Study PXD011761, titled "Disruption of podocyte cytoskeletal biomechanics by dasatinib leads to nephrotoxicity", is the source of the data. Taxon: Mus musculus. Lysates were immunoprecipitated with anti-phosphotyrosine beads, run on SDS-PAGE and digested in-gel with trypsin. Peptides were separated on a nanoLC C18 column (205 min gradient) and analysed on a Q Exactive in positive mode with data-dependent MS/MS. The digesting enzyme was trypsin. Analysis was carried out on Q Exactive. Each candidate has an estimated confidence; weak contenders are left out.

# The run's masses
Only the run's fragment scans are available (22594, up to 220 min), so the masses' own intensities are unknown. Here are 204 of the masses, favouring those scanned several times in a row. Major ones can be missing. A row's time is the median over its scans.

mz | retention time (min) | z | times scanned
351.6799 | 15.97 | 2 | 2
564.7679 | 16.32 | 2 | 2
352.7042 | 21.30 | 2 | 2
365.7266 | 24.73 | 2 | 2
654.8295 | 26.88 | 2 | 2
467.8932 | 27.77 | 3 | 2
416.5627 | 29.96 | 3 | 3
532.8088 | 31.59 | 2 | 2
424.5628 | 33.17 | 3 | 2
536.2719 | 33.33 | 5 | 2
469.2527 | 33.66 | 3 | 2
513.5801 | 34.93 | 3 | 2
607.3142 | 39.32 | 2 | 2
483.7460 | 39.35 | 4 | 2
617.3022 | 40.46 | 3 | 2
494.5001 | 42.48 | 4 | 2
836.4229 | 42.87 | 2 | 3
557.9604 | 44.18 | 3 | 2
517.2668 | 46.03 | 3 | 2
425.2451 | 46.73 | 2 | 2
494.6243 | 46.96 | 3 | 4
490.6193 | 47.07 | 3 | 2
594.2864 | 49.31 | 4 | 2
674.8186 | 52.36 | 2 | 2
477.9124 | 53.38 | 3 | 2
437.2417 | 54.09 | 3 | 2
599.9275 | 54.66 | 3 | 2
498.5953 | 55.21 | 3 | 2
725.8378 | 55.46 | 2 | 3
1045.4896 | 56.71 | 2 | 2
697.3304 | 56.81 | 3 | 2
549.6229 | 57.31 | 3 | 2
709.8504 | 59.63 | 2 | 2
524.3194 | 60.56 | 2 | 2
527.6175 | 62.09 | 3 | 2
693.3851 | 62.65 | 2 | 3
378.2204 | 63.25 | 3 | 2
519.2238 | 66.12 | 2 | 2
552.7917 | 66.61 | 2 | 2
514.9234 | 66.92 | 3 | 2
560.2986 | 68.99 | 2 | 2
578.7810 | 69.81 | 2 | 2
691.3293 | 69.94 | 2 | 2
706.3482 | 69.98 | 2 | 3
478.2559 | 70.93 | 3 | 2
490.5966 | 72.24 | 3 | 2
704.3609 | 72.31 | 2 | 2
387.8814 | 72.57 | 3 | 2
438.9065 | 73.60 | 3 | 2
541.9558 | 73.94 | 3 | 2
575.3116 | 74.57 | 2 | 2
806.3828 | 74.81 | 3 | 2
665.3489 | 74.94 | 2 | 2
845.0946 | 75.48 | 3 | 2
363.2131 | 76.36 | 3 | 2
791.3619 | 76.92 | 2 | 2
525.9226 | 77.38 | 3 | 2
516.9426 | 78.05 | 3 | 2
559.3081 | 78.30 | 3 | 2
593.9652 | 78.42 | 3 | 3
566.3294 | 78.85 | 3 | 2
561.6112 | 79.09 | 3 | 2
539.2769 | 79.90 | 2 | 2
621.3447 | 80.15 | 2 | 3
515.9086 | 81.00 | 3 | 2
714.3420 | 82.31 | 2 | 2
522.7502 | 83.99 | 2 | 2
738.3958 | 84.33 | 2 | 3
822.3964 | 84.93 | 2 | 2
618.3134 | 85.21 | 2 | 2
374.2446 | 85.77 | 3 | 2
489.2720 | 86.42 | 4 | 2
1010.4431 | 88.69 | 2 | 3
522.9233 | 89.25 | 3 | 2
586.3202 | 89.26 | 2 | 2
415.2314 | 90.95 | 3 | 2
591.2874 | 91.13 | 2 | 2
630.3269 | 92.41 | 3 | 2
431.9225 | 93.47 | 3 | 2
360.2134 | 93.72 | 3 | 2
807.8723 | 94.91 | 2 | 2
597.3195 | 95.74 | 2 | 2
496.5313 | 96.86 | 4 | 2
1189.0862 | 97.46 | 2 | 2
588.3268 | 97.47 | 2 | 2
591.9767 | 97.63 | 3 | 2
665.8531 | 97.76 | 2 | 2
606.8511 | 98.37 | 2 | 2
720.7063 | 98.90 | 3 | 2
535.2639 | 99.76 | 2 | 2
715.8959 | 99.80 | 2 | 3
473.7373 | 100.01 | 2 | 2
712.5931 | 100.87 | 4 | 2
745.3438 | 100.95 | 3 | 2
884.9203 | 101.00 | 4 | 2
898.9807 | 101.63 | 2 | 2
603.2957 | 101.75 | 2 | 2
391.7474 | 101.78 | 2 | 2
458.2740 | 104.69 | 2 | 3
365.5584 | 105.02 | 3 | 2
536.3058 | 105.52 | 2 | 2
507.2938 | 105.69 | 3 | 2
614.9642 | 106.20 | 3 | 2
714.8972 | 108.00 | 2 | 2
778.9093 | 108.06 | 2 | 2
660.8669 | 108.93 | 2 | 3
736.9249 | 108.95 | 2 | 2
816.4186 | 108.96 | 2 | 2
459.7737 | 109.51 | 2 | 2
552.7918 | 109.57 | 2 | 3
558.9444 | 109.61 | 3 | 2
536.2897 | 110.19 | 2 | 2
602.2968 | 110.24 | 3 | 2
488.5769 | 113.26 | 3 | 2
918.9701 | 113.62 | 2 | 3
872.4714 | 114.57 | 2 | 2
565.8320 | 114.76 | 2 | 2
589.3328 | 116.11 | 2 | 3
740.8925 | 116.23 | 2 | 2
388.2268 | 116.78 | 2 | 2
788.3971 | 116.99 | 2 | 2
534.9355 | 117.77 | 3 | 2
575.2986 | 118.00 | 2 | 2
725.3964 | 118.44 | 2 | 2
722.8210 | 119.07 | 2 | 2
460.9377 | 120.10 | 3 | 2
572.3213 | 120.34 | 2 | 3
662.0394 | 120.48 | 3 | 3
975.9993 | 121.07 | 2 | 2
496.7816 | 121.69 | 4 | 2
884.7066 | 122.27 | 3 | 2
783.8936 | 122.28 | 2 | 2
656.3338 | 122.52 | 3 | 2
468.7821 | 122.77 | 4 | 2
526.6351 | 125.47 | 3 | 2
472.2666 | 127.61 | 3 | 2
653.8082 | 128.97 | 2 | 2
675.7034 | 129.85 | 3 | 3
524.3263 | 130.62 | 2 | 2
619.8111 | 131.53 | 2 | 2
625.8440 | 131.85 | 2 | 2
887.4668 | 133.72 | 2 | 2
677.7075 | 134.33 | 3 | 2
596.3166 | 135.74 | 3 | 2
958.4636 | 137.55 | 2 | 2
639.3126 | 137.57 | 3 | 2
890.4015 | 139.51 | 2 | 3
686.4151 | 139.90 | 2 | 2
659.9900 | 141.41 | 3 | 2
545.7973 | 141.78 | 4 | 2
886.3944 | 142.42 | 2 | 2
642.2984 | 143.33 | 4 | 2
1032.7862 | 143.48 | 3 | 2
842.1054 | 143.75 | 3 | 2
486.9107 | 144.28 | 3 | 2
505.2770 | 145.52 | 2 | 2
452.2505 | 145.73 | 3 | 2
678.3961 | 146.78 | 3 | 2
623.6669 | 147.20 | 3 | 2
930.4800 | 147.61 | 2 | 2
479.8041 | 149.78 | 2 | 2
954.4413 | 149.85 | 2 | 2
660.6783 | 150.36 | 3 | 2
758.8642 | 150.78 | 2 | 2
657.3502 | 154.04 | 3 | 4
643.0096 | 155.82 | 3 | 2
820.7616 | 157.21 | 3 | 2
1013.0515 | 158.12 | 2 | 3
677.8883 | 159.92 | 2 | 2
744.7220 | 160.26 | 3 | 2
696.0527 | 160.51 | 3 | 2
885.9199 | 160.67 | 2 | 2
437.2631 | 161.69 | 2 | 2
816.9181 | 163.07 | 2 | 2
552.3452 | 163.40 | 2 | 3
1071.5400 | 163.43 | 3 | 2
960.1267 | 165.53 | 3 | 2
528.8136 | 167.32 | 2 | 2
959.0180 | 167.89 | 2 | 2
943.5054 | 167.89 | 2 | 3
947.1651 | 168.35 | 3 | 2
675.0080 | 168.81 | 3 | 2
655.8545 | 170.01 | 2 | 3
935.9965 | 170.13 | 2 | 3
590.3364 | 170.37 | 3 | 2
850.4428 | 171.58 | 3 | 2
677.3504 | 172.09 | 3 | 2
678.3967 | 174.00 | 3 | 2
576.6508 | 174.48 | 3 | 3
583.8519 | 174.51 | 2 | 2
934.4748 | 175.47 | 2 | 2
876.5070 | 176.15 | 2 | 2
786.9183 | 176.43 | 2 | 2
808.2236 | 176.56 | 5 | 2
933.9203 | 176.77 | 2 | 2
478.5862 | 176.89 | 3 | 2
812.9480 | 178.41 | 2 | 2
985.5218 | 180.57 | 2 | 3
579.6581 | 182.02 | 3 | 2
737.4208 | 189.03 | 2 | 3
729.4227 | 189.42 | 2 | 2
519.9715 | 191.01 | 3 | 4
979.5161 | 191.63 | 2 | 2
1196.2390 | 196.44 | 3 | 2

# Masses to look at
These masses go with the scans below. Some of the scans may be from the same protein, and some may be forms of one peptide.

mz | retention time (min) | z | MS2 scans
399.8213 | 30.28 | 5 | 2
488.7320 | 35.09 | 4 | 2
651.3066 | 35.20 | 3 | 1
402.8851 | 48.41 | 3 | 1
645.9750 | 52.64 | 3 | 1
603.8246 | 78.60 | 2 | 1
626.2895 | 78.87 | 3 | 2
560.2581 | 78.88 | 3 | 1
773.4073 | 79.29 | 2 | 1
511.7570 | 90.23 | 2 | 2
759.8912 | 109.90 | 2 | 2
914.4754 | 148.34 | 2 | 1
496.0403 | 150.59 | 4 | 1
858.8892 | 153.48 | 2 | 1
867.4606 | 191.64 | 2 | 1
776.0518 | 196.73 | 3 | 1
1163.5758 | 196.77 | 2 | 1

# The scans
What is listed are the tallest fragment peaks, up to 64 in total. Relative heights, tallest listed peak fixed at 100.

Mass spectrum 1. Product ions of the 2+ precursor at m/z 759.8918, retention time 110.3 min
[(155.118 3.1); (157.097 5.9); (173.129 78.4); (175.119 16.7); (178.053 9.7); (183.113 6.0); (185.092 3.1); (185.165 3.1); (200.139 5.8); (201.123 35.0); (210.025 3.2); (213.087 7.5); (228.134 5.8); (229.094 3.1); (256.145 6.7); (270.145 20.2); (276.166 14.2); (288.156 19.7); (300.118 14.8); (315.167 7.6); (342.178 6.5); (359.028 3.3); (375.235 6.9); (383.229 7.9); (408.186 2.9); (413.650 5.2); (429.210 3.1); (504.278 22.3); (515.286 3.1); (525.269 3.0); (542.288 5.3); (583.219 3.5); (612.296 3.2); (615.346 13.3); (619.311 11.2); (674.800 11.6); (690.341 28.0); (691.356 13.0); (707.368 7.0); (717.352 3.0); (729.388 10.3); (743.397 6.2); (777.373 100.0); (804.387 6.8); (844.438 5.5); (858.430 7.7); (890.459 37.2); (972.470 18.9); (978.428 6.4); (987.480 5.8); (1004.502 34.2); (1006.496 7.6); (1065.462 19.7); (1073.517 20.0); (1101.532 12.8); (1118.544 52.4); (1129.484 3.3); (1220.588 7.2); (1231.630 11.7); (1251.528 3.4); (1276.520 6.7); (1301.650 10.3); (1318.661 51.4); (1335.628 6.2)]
Peak identities: 175.12 -> y1; 276.17 -> y2; 375.24 -> y3; 504.28 -> y4; 619.31 -> y5; 690.34 -> y6; 777.37 -> y7; 890.46 -> y8; 1004.50 -> y9; 1118.54 -> y10; 1231.63 -> y11; 1318.66 -> y12; 201.12 -> b2; 288.16 -> b3; 515.29 -> b5; 987.48 -> y9-17; 183.11 -> b2-18; 270.15 -> b3-18; 383.23 -> b4-18; 612.30 -> b6-17; 173.13 -> a2; 200.14 -> LN-28 internal; 228.13 -> LN internal; 229.09 -> NN internal; 315.17 -> SLN internal; 342.18 -> LNN internal; 429.21 -> SLNN internal
Sequence: TVSLNNLSADEVTR [99%]
Protein: NADH dehydrogenase [ubiquinone] 1 alpha subcomplex subunit 2 (Ndufa2, Q9CQ75)
Probable co-eluting peptide: SPDFTNENPLETR, charge 2, m/z 760.35; its peaks: 185.09 -> b2; 300.12 -> b3; 615.35 -> y5; 729.39 -> y6; 858.43 -> y7; 972.47 -> y8; 1073.52 -> y9; 1220.59 -> y10

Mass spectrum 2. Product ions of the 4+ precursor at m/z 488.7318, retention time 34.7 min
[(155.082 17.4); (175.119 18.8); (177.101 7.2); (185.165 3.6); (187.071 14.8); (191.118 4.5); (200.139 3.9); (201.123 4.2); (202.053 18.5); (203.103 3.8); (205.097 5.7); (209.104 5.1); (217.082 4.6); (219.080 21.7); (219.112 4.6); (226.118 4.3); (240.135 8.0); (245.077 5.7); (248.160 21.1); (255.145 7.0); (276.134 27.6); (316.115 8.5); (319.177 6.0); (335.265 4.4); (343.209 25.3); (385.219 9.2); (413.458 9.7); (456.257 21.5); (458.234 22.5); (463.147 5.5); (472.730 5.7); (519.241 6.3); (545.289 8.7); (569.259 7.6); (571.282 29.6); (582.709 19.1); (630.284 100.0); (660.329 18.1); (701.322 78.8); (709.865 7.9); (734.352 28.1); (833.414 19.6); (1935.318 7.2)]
Peak identities: 248.16 -> y2; 385.22 -> y3; 456.26 -> y4; 571.28 -> y5; 734.35 -> y6; 833.41 -> y7; 545.29 -> y9(2+); 660.33 -> y11(2+); 709.87 -> y12(2+); 219.08 -> b2; 472.73 -> y8-17(2+); 155.08 -> b2-64; 226.12 -> b3-64; 569.26 -> b6-64; 316.12 -> ADE internal; 463.15 -> M[+15.9949]ADE internal
Sequence: AM[+15.9949]ADEVTEKQVYDAHTK [99%]
Protein: Caveolin-1 (Cav1, P49817)

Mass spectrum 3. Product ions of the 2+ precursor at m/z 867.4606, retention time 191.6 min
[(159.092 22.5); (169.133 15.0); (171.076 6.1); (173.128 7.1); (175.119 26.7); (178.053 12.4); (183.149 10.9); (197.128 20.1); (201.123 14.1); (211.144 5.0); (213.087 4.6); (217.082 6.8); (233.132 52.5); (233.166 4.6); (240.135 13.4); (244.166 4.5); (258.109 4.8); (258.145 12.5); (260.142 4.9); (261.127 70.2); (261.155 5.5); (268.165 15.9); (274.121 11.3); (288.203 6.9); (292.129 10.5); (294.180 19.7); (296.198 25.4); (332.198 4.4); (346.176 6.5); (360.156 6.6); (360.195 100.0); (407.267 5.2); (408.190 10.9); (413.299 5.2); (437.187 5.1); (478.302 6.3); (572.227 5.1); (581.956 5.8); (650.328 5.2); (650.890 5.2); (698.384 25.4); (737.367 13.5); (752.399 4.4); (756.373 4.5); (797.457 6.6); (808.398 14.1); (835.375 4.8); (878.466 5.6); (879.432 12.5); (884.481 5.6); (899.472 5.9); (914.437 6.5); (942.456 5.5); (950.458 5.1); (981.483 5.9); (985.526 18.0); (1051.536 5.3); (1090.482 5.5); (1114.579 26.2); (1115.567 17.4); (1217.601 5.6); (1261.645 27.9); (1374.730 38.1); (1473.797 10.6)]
Peak identities: 294.18 -> y2; 407.27 -> y3; 478.30 -> y4; 698.38 -> y6; 797.46 -> y7; 884.48 -> y8; 985.53 -> y9; 1114.58 -> y10; 1261.65 -> y11; 1374.73 -> y12; 1473.80 -> y13; 261.13 -> b2; 360.20 -> b3; 197.13 -> b2-64; 296.20 -> b3-64; 233.13 -> a2; 332.20 -> a3; 292.13 -> GYA internal
Sequence: M[+15.9949]LVLFETSVGYAIFK [99%]
Protein: Nucleolar protein 58 (Nop58, Q6DFW4)

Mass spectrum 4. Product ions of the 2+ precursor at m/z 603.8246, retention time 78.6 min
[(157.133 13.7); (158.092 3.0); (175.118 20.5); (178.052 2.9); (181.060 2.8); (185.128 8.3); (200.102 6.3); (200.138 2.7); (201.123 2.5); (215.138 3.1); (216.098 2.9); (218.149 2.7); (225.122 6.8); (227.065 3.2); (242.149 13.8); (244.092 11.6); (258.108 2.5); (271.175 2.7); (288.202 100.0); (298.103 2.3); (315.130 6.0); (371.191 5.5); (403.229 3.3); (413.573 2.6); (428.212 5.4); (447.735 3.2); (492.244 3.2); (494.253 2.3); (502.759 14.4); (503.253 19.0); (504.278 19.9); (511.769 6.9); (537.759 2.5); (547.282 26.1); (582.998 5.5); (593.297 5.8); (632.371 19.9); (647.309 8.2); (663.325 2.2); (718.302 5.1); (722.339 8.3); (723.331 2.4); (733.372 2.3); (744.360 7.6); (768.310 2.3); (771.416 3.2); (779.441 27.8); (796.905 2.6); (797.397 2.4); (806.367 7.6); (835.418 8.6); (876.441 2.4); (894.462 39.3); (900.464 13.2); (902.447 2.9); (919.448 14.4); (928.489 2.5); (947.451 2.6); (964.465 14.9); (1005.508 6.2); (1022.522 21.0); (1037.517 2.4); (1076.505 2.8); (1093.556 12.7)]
Peak identities: 175.12 -> y1; 288.20 -> y2; 632.37 -> y5; 779.44 -> y6; 1093.56 -> y9; 547.28 -> y9(2+); 428.21 -> b4; 919.45 -> b8; 158.09 -> y1-17; 271.18 -> y2-17; 225.12 -> b2-18; 215.14 -> a2; 216.10 -> EN-28 internal; 244.09 -> EN internal; 315.13 -> ENA internal; 492.24 -> FSEK internal
Sequence: LENAFSEKIR [35%]; LSRAVTC[+57.0215]MLR [15%]; something else [50%]
The evidence is split between these peptides.
Protein: Structure-specific endonuclease subunit SLX4 (Slx4, Q6P1D7), if the peptide is right

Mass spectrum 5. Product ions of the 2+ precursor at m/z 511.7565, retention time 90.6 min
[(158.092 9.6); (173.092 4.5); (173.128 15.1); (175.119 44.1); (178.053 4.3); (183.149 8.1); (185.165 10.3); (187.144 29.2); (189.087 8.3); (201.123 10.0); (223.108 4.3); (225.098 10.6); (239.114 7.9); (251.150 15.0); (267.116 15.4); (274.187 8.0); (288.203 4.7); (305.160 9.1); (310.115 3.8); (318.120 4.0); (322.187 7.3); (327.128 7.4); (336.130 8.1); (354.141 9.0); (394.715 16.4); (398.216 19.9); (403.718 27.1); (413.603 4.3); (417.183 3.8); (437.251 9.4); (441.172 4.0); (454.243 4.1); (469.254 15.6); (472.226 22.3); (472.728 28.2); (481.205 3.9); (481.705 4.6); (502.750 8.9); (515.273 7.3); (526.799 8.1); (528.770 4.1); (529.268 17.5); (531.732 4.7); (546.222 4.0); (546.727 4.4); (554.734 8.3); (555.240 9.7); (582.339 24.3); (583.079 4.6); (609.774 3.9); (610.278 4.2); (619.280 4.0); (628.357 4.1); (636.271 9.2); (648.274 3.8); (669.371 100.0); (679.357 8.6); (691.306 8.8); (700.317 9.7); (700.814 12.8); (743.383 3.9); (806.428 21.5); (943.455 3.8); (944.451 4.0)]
Peak identities: 175.12 -> y1; 322.19 -> y2; 469.25 -> y3; 582.34 -> y4; 669.37 -> y5; 806.43 -> y6; 403.72 -> y6(2+); 454.24 -> y7(2+); 354.14 -> b3; 441.17 -> b4; 158.09 -> y1-17; 305.16 -> y2-17; 394.72 -> y6-18(2+); 336.13 -> b3-18; 189.09 -> a2; 502.75 -> prec-18(2+); 173.13 -> SL-28 internal; 201.12 -> SL internal; 225.10 -> HS internal; 239.11 -> TH internal
Sequence: DTHSLFFR [99%]
Protein: Dolichyl-diphosphooligosaccharide--protein glycosyltransferase 48 kDa subunit (Ddost, O54734)

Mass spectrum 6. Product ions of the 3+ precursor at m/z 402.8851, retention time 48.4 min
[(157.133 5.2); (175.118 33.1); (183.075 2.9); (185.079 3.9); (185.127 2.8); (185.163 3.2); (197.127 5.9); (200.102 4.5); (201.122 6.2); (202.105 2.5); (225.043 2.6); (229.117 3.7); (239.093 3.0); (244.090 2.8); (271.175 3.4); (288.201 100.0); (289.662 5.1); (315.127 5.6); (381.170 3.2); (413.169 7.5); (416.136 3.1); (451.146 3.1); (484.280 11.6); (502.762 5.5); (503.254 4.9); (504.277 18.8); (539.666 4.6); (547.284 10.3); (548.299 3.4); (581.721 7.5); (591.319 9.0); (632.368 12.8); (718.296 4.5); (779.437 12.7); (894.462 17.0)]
Peak identities: 175.12 -> y1; 288.20 -> y2; 632.37 -> y5; 779.44 -> y6; 547.28 -> y9(2+); 271.18 -> y2-17; 244.09 -> EN internal; 315.13 -> ENA internal
Sequence: LENAFSEKIR [90%]
Protein: Structure-specific endonuclease subunit SLX4 (Slx4, Q6P1D7)

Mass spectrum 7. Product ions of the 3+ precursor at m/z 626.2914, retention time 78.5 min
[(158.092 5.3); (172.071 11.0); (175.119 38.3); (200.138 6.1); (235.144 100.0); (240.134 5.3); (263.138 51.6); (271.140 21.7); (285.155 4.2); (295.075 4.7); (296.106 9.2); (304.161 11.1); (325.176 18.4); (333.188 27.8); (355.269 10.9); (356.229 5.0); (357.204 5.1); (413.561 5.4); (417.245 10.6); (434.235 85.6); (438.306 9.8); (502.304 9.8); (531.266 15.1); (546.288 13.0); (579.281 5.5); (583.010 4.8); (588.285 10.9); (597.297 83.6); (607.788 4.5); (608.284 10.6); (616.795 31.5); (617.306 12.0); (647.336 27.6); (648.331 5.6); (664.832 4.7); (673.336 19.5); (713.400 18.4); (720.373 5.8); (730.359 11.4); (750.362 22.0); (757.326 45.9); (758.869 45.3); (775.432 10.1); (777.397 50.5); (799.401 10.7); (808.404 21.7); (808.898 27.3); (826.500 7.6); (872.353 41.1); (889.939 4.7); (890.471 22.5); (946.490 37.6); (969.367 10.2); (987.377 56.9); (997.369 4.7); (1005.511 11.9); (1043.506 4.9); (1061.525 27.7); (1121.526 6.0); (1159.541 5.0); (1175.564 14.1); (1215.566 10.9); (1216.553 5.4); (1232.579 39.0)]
Peak identities: 175.12 -> y1; 333.19 -> y3; 434.24 -> y4; 597.30 -> y5; 757.33 -> y6; 872.35 -> y7; 987.38 -> y8; 355.27 -> b3; 502.30 -> b4; 325.18 -> b5(2+); 720.37 -> b6; 777.40 -> b7; 890.47 -> b8; 1005.51 -> b9; 158.09 -> y1-17; 579.28 -> y5-18; 969.37 -> y8-18; 438.31 -> b4-64; 713.40 -> b7-64; 295.08 -> M[+15.9949]M[+15.9949] internal
Sequence: KLLM[+15.9949]M[+15.9949]AGIDDC[+57.0215]YTSAR [99%]
Protein: Small ribosomal subunit protein uS5 (Rps2, P25444)

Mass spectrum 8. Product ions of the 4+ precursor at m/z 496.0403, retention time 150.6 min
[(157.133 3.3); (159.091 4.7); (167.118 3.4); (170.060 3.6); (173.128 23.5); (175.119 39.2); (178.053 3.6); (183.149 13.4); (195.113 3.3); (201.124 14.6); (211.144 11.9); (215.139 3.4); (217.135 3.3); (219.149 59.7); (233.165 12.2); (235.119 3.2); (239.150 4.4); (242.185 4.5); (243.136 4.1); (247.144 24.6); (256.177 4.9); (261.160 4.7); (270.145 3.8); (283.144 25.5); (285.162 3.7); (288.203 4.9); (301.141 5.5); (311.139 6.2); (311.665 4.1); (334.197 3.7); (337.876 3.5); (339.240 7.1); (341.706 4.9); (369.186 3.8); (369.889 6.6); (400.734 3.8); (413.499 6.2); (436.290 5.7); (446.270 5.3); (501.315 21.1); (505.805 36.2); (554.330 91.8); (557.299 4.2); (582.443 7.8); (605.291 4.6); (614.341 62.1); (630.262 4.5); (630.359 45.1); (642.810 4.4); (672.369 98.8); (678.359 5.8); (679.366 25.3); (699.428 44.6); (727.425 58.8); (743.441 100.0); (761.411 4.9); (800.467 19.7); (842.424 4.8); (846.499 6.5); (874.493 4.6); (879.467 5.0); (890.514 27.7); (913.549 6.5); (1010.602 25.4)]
Peak identities: 175.12 -> y1; 446.27 -> y4; 672.37 -> y6; 800.47 -> y7; 400.73 -> y7(2+); 913.55 -> y8; 1010.60 -> y9; 505.81 -> y9(2+); 554.33 -> y10(2+); 369.89 -> y10(3+); 256.18 -> b2; 614.34 -> b5; 727.43 -> b6; 874.49 -> b7; 557.30 -> y5-18; 239.15 -> b2-17; 699.43 -> a6; 846.50 -> a7; 167.12 -> PP-28 internal; 173.13 -> TV-28 internal; 183.15 -> PL-28 internal; 195.11 -> PP internal; 201.12 -> TV internal; 211.14 -> PL internal; 233.17 -> LF-28 internal; 242.19 -> LK internal; 261.16 -> LF internal; 339.24 -> PLK internal; 436.29 -> PPLK internal
Sequence: VRFPNLFPPLKPETVAR [99%]
Protein: Short-chain dehydrogenase/reductase 3 (Dhrs3, O88876)

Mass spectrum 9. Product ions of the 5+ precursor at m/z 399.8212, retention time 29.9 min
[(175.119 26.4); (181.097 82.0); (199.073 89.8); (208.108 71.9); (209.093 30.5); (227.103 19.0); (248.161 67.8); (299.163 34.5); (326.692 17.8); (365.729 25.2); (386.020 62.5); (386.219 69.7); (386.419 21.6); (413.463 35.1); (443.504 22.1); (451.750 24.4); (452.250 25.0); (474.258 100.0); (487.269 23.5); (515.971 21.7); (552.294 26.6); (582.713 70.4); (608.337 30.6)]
Peak identities: 248.16 -> y2; 474.26 -> y4; 365.73 -> y6(2+); 451.75 -> y8(2+); 487.27 -> y9(2+); 608.34 -> y11(2+); 208.11 -> b2-18; 209.09 -> b2-17; 452.25 -> y8(2+)+i
Sequence: QPPESLKLEAGDKKPETK [90%]
Protein: NADH dehydrogenase [ubiquinone] iron-sulfur protein 3, mitochondrial (Ndufs3, Q9DCT2)

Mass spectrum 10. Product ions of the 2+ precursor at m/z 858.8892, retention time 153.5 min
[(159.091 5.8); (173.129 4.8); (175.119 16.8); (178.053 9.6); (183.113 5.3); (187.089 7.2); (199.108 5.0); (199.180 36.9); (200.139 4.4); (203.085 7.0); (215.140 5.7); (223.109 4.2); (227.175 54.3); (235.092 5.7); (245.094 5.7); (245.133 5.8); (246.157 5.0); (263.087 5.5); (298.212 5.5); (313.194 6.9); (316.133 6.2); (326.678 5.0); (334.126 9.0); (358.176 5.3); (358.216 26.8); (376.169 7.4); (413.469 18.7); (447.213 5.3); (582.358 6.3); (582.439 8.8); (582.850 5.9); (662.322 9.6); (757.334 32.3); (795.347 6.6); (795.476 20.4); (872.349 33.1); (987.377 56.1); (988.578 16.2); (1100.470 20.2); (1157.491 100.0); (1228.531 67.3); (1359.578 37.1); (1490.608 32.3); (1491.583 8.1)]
Relative to scan 7, this peptide measures about 160.09 Da lighter. Recurring here: that scan's y1, y6, y7 and y8.
Peak identities: 175.12 -> y1; 246.16 -> y2; 757.33 -> y6; 872.35 -> y7; 987.38 -> y8; 1100.47 -> y9; 1157.49 -> y10; 1228.53 -> y11; 1359.58 -> y12; 1490.61 -> y13; 227.18 -> b2; 358.22 -> b3; 199.18 -> a2; 203.09 -> MA internal; 235.09 -> MM-28 internal; 245.13 -> LM internal; 263.09 -> MM internal; 334.13 -> MMA internal; 376.17 -> LMM internal; 447.21 -> LMMA internal
Sequence: LLMMAGIDDC[+57.0215]YTSAR [99%]
Protein: Small ribosomal subunit protein uS5 (Rps2, P25444)

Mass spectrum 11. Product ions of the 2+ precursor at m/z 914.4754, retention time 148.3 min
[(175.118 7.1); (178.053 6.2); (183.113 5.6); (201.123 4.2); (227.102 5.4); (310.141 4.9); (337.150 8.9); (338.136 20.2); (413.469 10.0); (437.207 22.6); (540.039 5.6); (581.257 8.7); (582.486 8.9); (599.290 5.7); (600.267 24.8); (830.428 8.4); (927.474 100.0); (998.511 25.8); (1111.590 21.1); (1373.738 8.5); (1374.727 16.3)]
Peak identities: 175.12 -> y1; 830.43 -> y8; 927.47 -> b8; 998.51 -> b9; 1111.59 -> y11-17; 201.12 -> a2
Sequence: VEQIETQVASEAATVPR [60%]; something else [40%]
Protein: Transcription factor E4F1 (E4f1, Q8CCE9), if the peptide is right

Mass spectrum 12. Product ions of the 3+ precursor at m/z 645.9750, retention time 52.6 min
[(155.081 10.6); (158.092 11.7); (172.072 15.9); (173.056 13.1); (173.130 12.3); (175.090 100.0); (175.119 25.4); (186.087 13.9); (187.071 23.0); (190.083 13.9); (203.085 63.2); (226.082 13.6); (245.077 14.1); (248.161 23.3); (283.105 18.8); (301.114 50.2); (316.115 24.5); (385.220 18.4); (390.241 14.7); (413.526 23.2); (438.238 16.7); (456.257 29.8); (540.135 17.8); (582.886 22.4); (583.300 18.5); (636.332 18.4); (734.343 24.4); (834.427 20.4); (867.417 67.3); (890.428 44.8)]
Against scan 2, the neutral mass is about 15.99 Da lighter. Recurring here: scan 2's y2, y3, y4 and y6. Moved by the same mass: that scan's b2 to 203.09.
Peak identities: 248.16 -> y2; 385.22 -> y3; 456.26 -> y4; 734.34 -> y6; 867.42 -> y15(2+); 203.09 -> b2; 175.09 -> a2; 187.07 -> AD internal; 245.08 -> DE internal; 316.12 -> ADE internal
Sequence: AMADEVTEKQVYDAHTK [90%]
Protein: Caveolin-1 (Cav1, P49817)

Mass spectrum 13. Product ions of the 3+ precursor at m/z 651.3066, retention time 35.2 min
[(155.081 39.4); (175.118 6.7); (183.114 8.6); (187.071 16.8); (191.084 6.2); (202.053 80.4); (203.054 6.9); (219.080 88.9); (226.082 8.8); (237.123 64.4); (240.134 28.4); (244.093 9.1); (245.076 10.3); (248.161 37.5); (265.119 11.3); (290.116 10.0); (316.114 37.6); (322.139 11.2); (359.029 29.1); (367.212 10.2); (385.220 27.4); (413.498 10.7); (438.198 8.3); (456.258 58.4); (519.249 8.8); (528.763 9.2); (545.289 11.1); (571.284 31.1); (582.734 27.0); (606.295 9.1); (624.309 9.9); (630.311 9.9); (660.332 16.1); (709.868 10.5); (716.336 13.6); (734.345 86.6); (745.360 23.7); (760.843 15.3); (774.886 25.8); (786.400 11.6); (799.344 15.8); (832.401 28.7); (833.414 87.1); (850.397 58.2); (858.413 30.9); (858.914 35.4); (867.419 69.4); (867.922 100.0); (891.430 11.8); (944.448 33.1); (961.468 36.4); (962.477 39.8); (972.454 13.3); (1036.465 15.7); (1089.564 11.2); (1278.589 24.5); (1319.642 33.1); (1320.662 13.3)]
The same neutral mass as scan 2, in a different charge state and at about the same time. Shared peaks include that scan's y3, y4, y5, y6, y7, y9(2+), y11(2+) and y12(2+).
Peak identities: 248.16 -> y2; 385.22 -> y3; 456.26 -> y4; 571.28 -> y5; 734.35 -> y6; 833.41 -> y7; 961.47 -> y8; 1089.56 -> y9; 545.29 -> y9(2+); 660.33 -> y11(2+); 709.87 -> y12(2+); 867.42 -> y15(2+); 219.08 -> b2; 290.12 -> b3; 367.21 -> y3-18; 716.34 -> y6-18; 944.45 -> y8-17; 858.41 -> y15-18(2+); 858.91 -> y15-17(2+); 155.08 -> b2-64; 799.34 -> b8-64; 191.08 -> a2; 187.07 -> AD internal; 245.08 -> DE internal; 316.11 -> ADE internal; 867.92 -> y15(2+)+i; 962.48 -> y8+i
Sequence: AM[+15.9949]ADEVTEKQVYDAHTK [99%]
Protein: Caveolin-1 (Cav1, P49817)

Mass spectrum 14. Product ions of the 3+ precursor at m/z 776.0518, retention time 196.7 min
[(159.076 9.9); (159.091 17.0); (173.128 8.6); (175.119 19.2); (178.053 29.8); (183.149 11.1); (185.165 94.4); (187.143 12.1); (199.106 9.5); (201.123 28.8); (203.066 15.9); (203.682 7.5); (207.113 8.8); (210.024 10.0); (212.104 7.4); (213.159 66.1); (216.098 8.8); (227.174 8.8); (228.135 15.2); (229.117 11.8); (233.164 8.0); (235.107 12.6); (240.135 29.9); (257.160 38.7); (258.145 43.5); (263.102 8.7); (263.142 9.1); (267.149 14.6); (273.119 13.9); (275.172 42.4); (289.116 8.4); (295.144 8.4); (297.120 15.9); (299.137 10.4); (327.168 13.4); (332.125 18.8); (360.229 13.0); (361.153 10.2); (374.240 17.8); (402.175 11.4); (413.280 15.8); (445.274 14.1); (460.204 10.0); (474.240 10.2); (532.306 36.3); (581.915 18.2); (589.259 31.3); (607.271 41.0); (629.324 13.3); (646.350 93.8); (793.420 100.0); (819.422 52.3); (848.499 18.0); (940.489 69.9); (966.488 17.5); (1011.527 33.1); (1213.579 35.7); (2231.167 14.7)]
Peak identities: 275.17 -> y2; 374.24 -> y3; 445.27 -> y4; 532.31 -> y5; 646.35 -> y6; 793.42 -> y7; 940.49 -> y8; 1011.53 -> y9; 1213.58 -> y11; 213.16 -> b2; 360.23 -> b3; 819.42 -> b8; 966.49 -> b9; 257.16 -> y2-18; 258.15 -> y2-17; 629.32 -> y6-17; 185.17 -> a2; 159.08 -> SA internal; 173.13 -> SL-28 internal; 201.12 -> SL internal; 203.07 -> SD internal; 207.11 -> FS-28 internal; 228.14 -> VQ internal; 229.12 -> LD internal; 235.11 -> FS internal; 263.10 -> DF internal; 267.15 -> FF-28 internal; 273.12 -> NSA internal; 295.14 -> FF internal
Sequence: VIFSGSLDFFSDAFFNSAVQK [99%]
Protein: Dolichyl-diphosphooligosaccharide--protein glycosyltransferase 48 kDa subunit (Ddost, O54734)

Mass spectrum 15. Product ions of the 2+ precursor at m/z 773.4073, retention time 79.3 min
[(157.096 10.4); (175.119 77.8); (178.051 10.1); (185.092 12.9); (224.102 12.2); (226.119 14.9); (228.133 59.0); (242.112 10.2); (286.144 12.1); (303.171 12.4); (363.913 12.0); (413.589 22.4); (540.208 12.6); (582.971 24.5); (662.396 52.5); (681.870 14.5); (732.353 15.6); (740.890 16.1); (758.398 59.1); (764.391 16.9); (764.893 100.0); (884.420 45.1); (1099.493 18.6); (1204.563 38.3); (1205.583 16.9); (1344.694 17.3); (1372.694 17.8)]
Peak identities: 175.12 -> y1; 662.40 -> y5; 185.09 -> b2; 242.11 -> b3; 884.42 -> b9; 1344.69 -> y12-17; 224.10 -> b3-18; 157.10 -> a2; 764.89 -> prec-17(2+); 228.13 -> VQ internal
Sequence: SPGSQGVRDFIVQR [90%]
Protein: NADH dehydrogenase [ubiquinone] 1 alpha subcomplex subunit 2 (Ndufa2, Q9CQ75)

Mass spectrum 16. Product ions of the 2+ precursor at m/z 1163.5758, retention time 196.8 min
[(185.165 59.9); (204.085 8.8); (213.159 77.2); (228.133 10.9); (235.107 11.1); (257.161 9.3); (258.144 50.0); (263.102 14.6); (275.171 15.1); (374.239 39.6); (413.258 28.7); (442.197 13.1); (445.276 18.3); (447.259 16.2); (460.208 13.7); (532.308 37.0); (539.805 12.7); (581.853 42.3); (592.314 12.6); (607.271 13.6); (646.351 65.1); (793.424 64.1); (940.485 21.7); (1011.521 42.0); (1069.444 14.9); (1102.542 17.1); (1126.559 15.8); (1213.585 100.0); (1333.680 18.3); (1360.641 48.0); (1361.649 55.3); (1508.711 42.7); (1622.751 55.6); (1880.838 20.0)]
The same neutral mass as scan 14, at another charge and at about the same time. Shared peaks include scan 14's y3, y4, y5, y6, y7, y8, y9 and y11.
Peak identities: 275.17 -> y2; 374.24 -> y3; 445.28 -> y4; 532.31 -> y5; 646.35 -> y6; 793.42 -> y7; 940.49 -> y8; 1011.52 -> y9; 1126.56 -> y10; 1213.59 -> y11; 1360.64 -> y12; 1622.75 -> y14; 213.16 -> b2; 447.26 -> b4; 257.16 -> y2-18; 258.14 -> y2-17; 185.17 -> a2; 228.13 -> VQ internal; 235.11 -> FS internal; 263.10 -> DF internal; 1361.65 -> y12+i
Sequence: VIFSGSLDFFSDAFFNSAVQK [99%]
Protein: Dolichyl-diphosphooligosaccharide--protein glycosyltransferase 48 kDa subunit (Ddost, O54734)

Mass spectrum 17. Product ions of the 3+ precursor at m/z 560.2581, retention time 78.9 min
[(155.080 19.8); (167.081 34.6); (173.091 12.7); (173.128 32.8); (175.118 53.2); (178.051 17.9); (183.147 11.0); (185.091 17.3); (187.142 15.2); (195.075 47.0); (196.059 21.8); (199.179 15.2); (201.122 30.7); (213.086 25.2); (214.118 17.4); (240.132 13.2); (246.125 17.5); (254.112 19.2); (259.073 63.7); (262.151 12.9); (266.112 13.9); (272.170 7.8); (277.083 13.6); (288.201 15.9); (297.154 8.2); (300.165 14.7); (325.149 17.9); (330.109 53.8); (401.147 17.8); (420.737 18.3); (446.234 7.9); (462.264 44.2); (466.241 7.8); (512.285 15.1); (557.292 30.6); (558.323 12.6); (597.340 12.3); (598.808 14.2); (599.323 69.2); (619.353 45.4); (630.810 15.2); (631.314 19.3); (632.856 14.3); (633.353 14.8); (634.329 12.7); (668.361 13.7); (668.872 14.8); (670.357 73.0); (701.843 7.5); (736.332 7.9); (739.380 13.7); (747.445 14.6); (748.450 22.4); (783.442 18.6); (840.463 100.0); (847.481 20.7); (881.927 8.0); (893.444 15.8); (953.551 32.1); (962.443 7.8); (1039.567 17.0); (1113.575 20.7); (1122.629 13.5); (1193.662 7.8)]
Peak identities: 175.12 -> y1; 262.15 -> y2; 462.26 -> y4; 599.32 -> y5; 300.17 -> y5(2+); 670.36 -> y6; 783.44 -> y7; 840.46 -> y8; 420.74 -> y8(2+); 953.55 -> y9; 1113.58 -> y10; 557.29 -> y10(2+); 630.81 -> y11(2+); 701.84 -> y13(2+); 277.08 -> b2; 598.81 -> y11-64(2+); 213.09 -> b2-64; 259.07 -> b2-18; 330.11 -> b3-18; 401.15 -> b4-18; 173.13 -> SL-28 internal; 201.12 -> SL internal; 631.31 -> y11(2+)+i
Sequence: EM[+15.9949]AAM[+15.9949]C[+57.0215]LGLAHSLSR [90%]
Protein: Nucleolar protein 58 (Nop58, Q6DFW4)

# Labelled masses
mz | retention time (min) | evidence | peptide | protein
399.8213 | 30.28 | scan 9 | QPPESLKLEAGDKKPETK | Ndufs3
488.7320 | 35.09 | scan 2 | AM[+15.9949]ADEVTEKQVYDAHTK | Cav1
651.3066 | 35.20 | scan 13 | AM[+15.9949]ADEVTEKQVYDAHTK | Cav1
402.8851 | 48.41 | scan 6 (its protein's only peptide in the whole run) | LENAFSEKIR | Slx4 (rests on one peptide)
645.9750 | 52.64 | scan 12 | AMADEVTEKQVYDAHTK | Cav1
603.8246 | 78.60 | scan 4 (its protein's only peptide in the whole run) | LENAFSEKIR (only a guess) | Slx4, if the peptide is right (rests on one peptide)
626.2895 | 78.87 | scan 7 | KLLM[+15.9949]M[+15.9949]AGIDDC[+57.0215]YTSAR | Rps2
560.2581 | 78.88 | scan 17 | EM[+15.9949]AAM[+15.9949]C[+57.0215]LGLAHSLSR | Nop58
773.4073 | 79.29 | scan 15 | SPGSQGVRDFIVQR | Ndufa2
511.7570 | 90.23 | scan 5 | DTHSLFFR | Ddost
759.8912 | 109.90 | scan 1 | TVSLNNLSADEVTR | Ndufa2
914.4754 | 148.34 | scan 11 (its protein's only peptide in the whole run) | VEQIETQVASEAATVPR (uncertain) | E4f1, if the peptide is right (rests on one peptide)
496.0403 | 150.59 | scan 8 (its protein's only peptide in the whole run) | VRFPNLFPPLKPETVAR | Dhrs3 (rests on one peptide)
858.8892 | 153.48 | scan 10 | LLMMAGIDDC[+57.0215]YTSAR | Rps2
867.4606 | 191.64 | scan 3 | M[+15.9949]LVLFETSVGYAIFK | Nop58
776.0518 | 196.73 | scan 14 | VIFSGSLDFFSDAFFNSAVQK | Ddost
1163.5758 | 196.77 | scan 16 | VIFSGSLDFFSDAFFNSAVQK | Ddost

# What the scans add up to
- Scans 1 and 15: 2 peptides of NADH dehydrogenase [ubiquinone] 1 alpha subcomplex subunit 2 (Ndufa2, Q9CQ75). These scans cover residues 27-40 and 76-89 of its 99 residues.
- Scans 3 and 17: 2 peptides of Nucleolar protein 58 (Nop58, Q6DFW4). These scans cover residues 1-15 and 134-148 of its 536 residues.
- Scans 5, 14 and 16: 2 peptides of Dolichyl-diphosphooligosaccharide--protein glycosyltransferase 48 kDa subunit (Ddost, O54734). These scans cover residues 43-50 and 240-260 of its 441 residues.
- Scans 7 and 10: 2 peptides of Small ribosomal subunit protein uS5 (Rps2, P25444). These scans cover residues 212-227 of its 293 residues.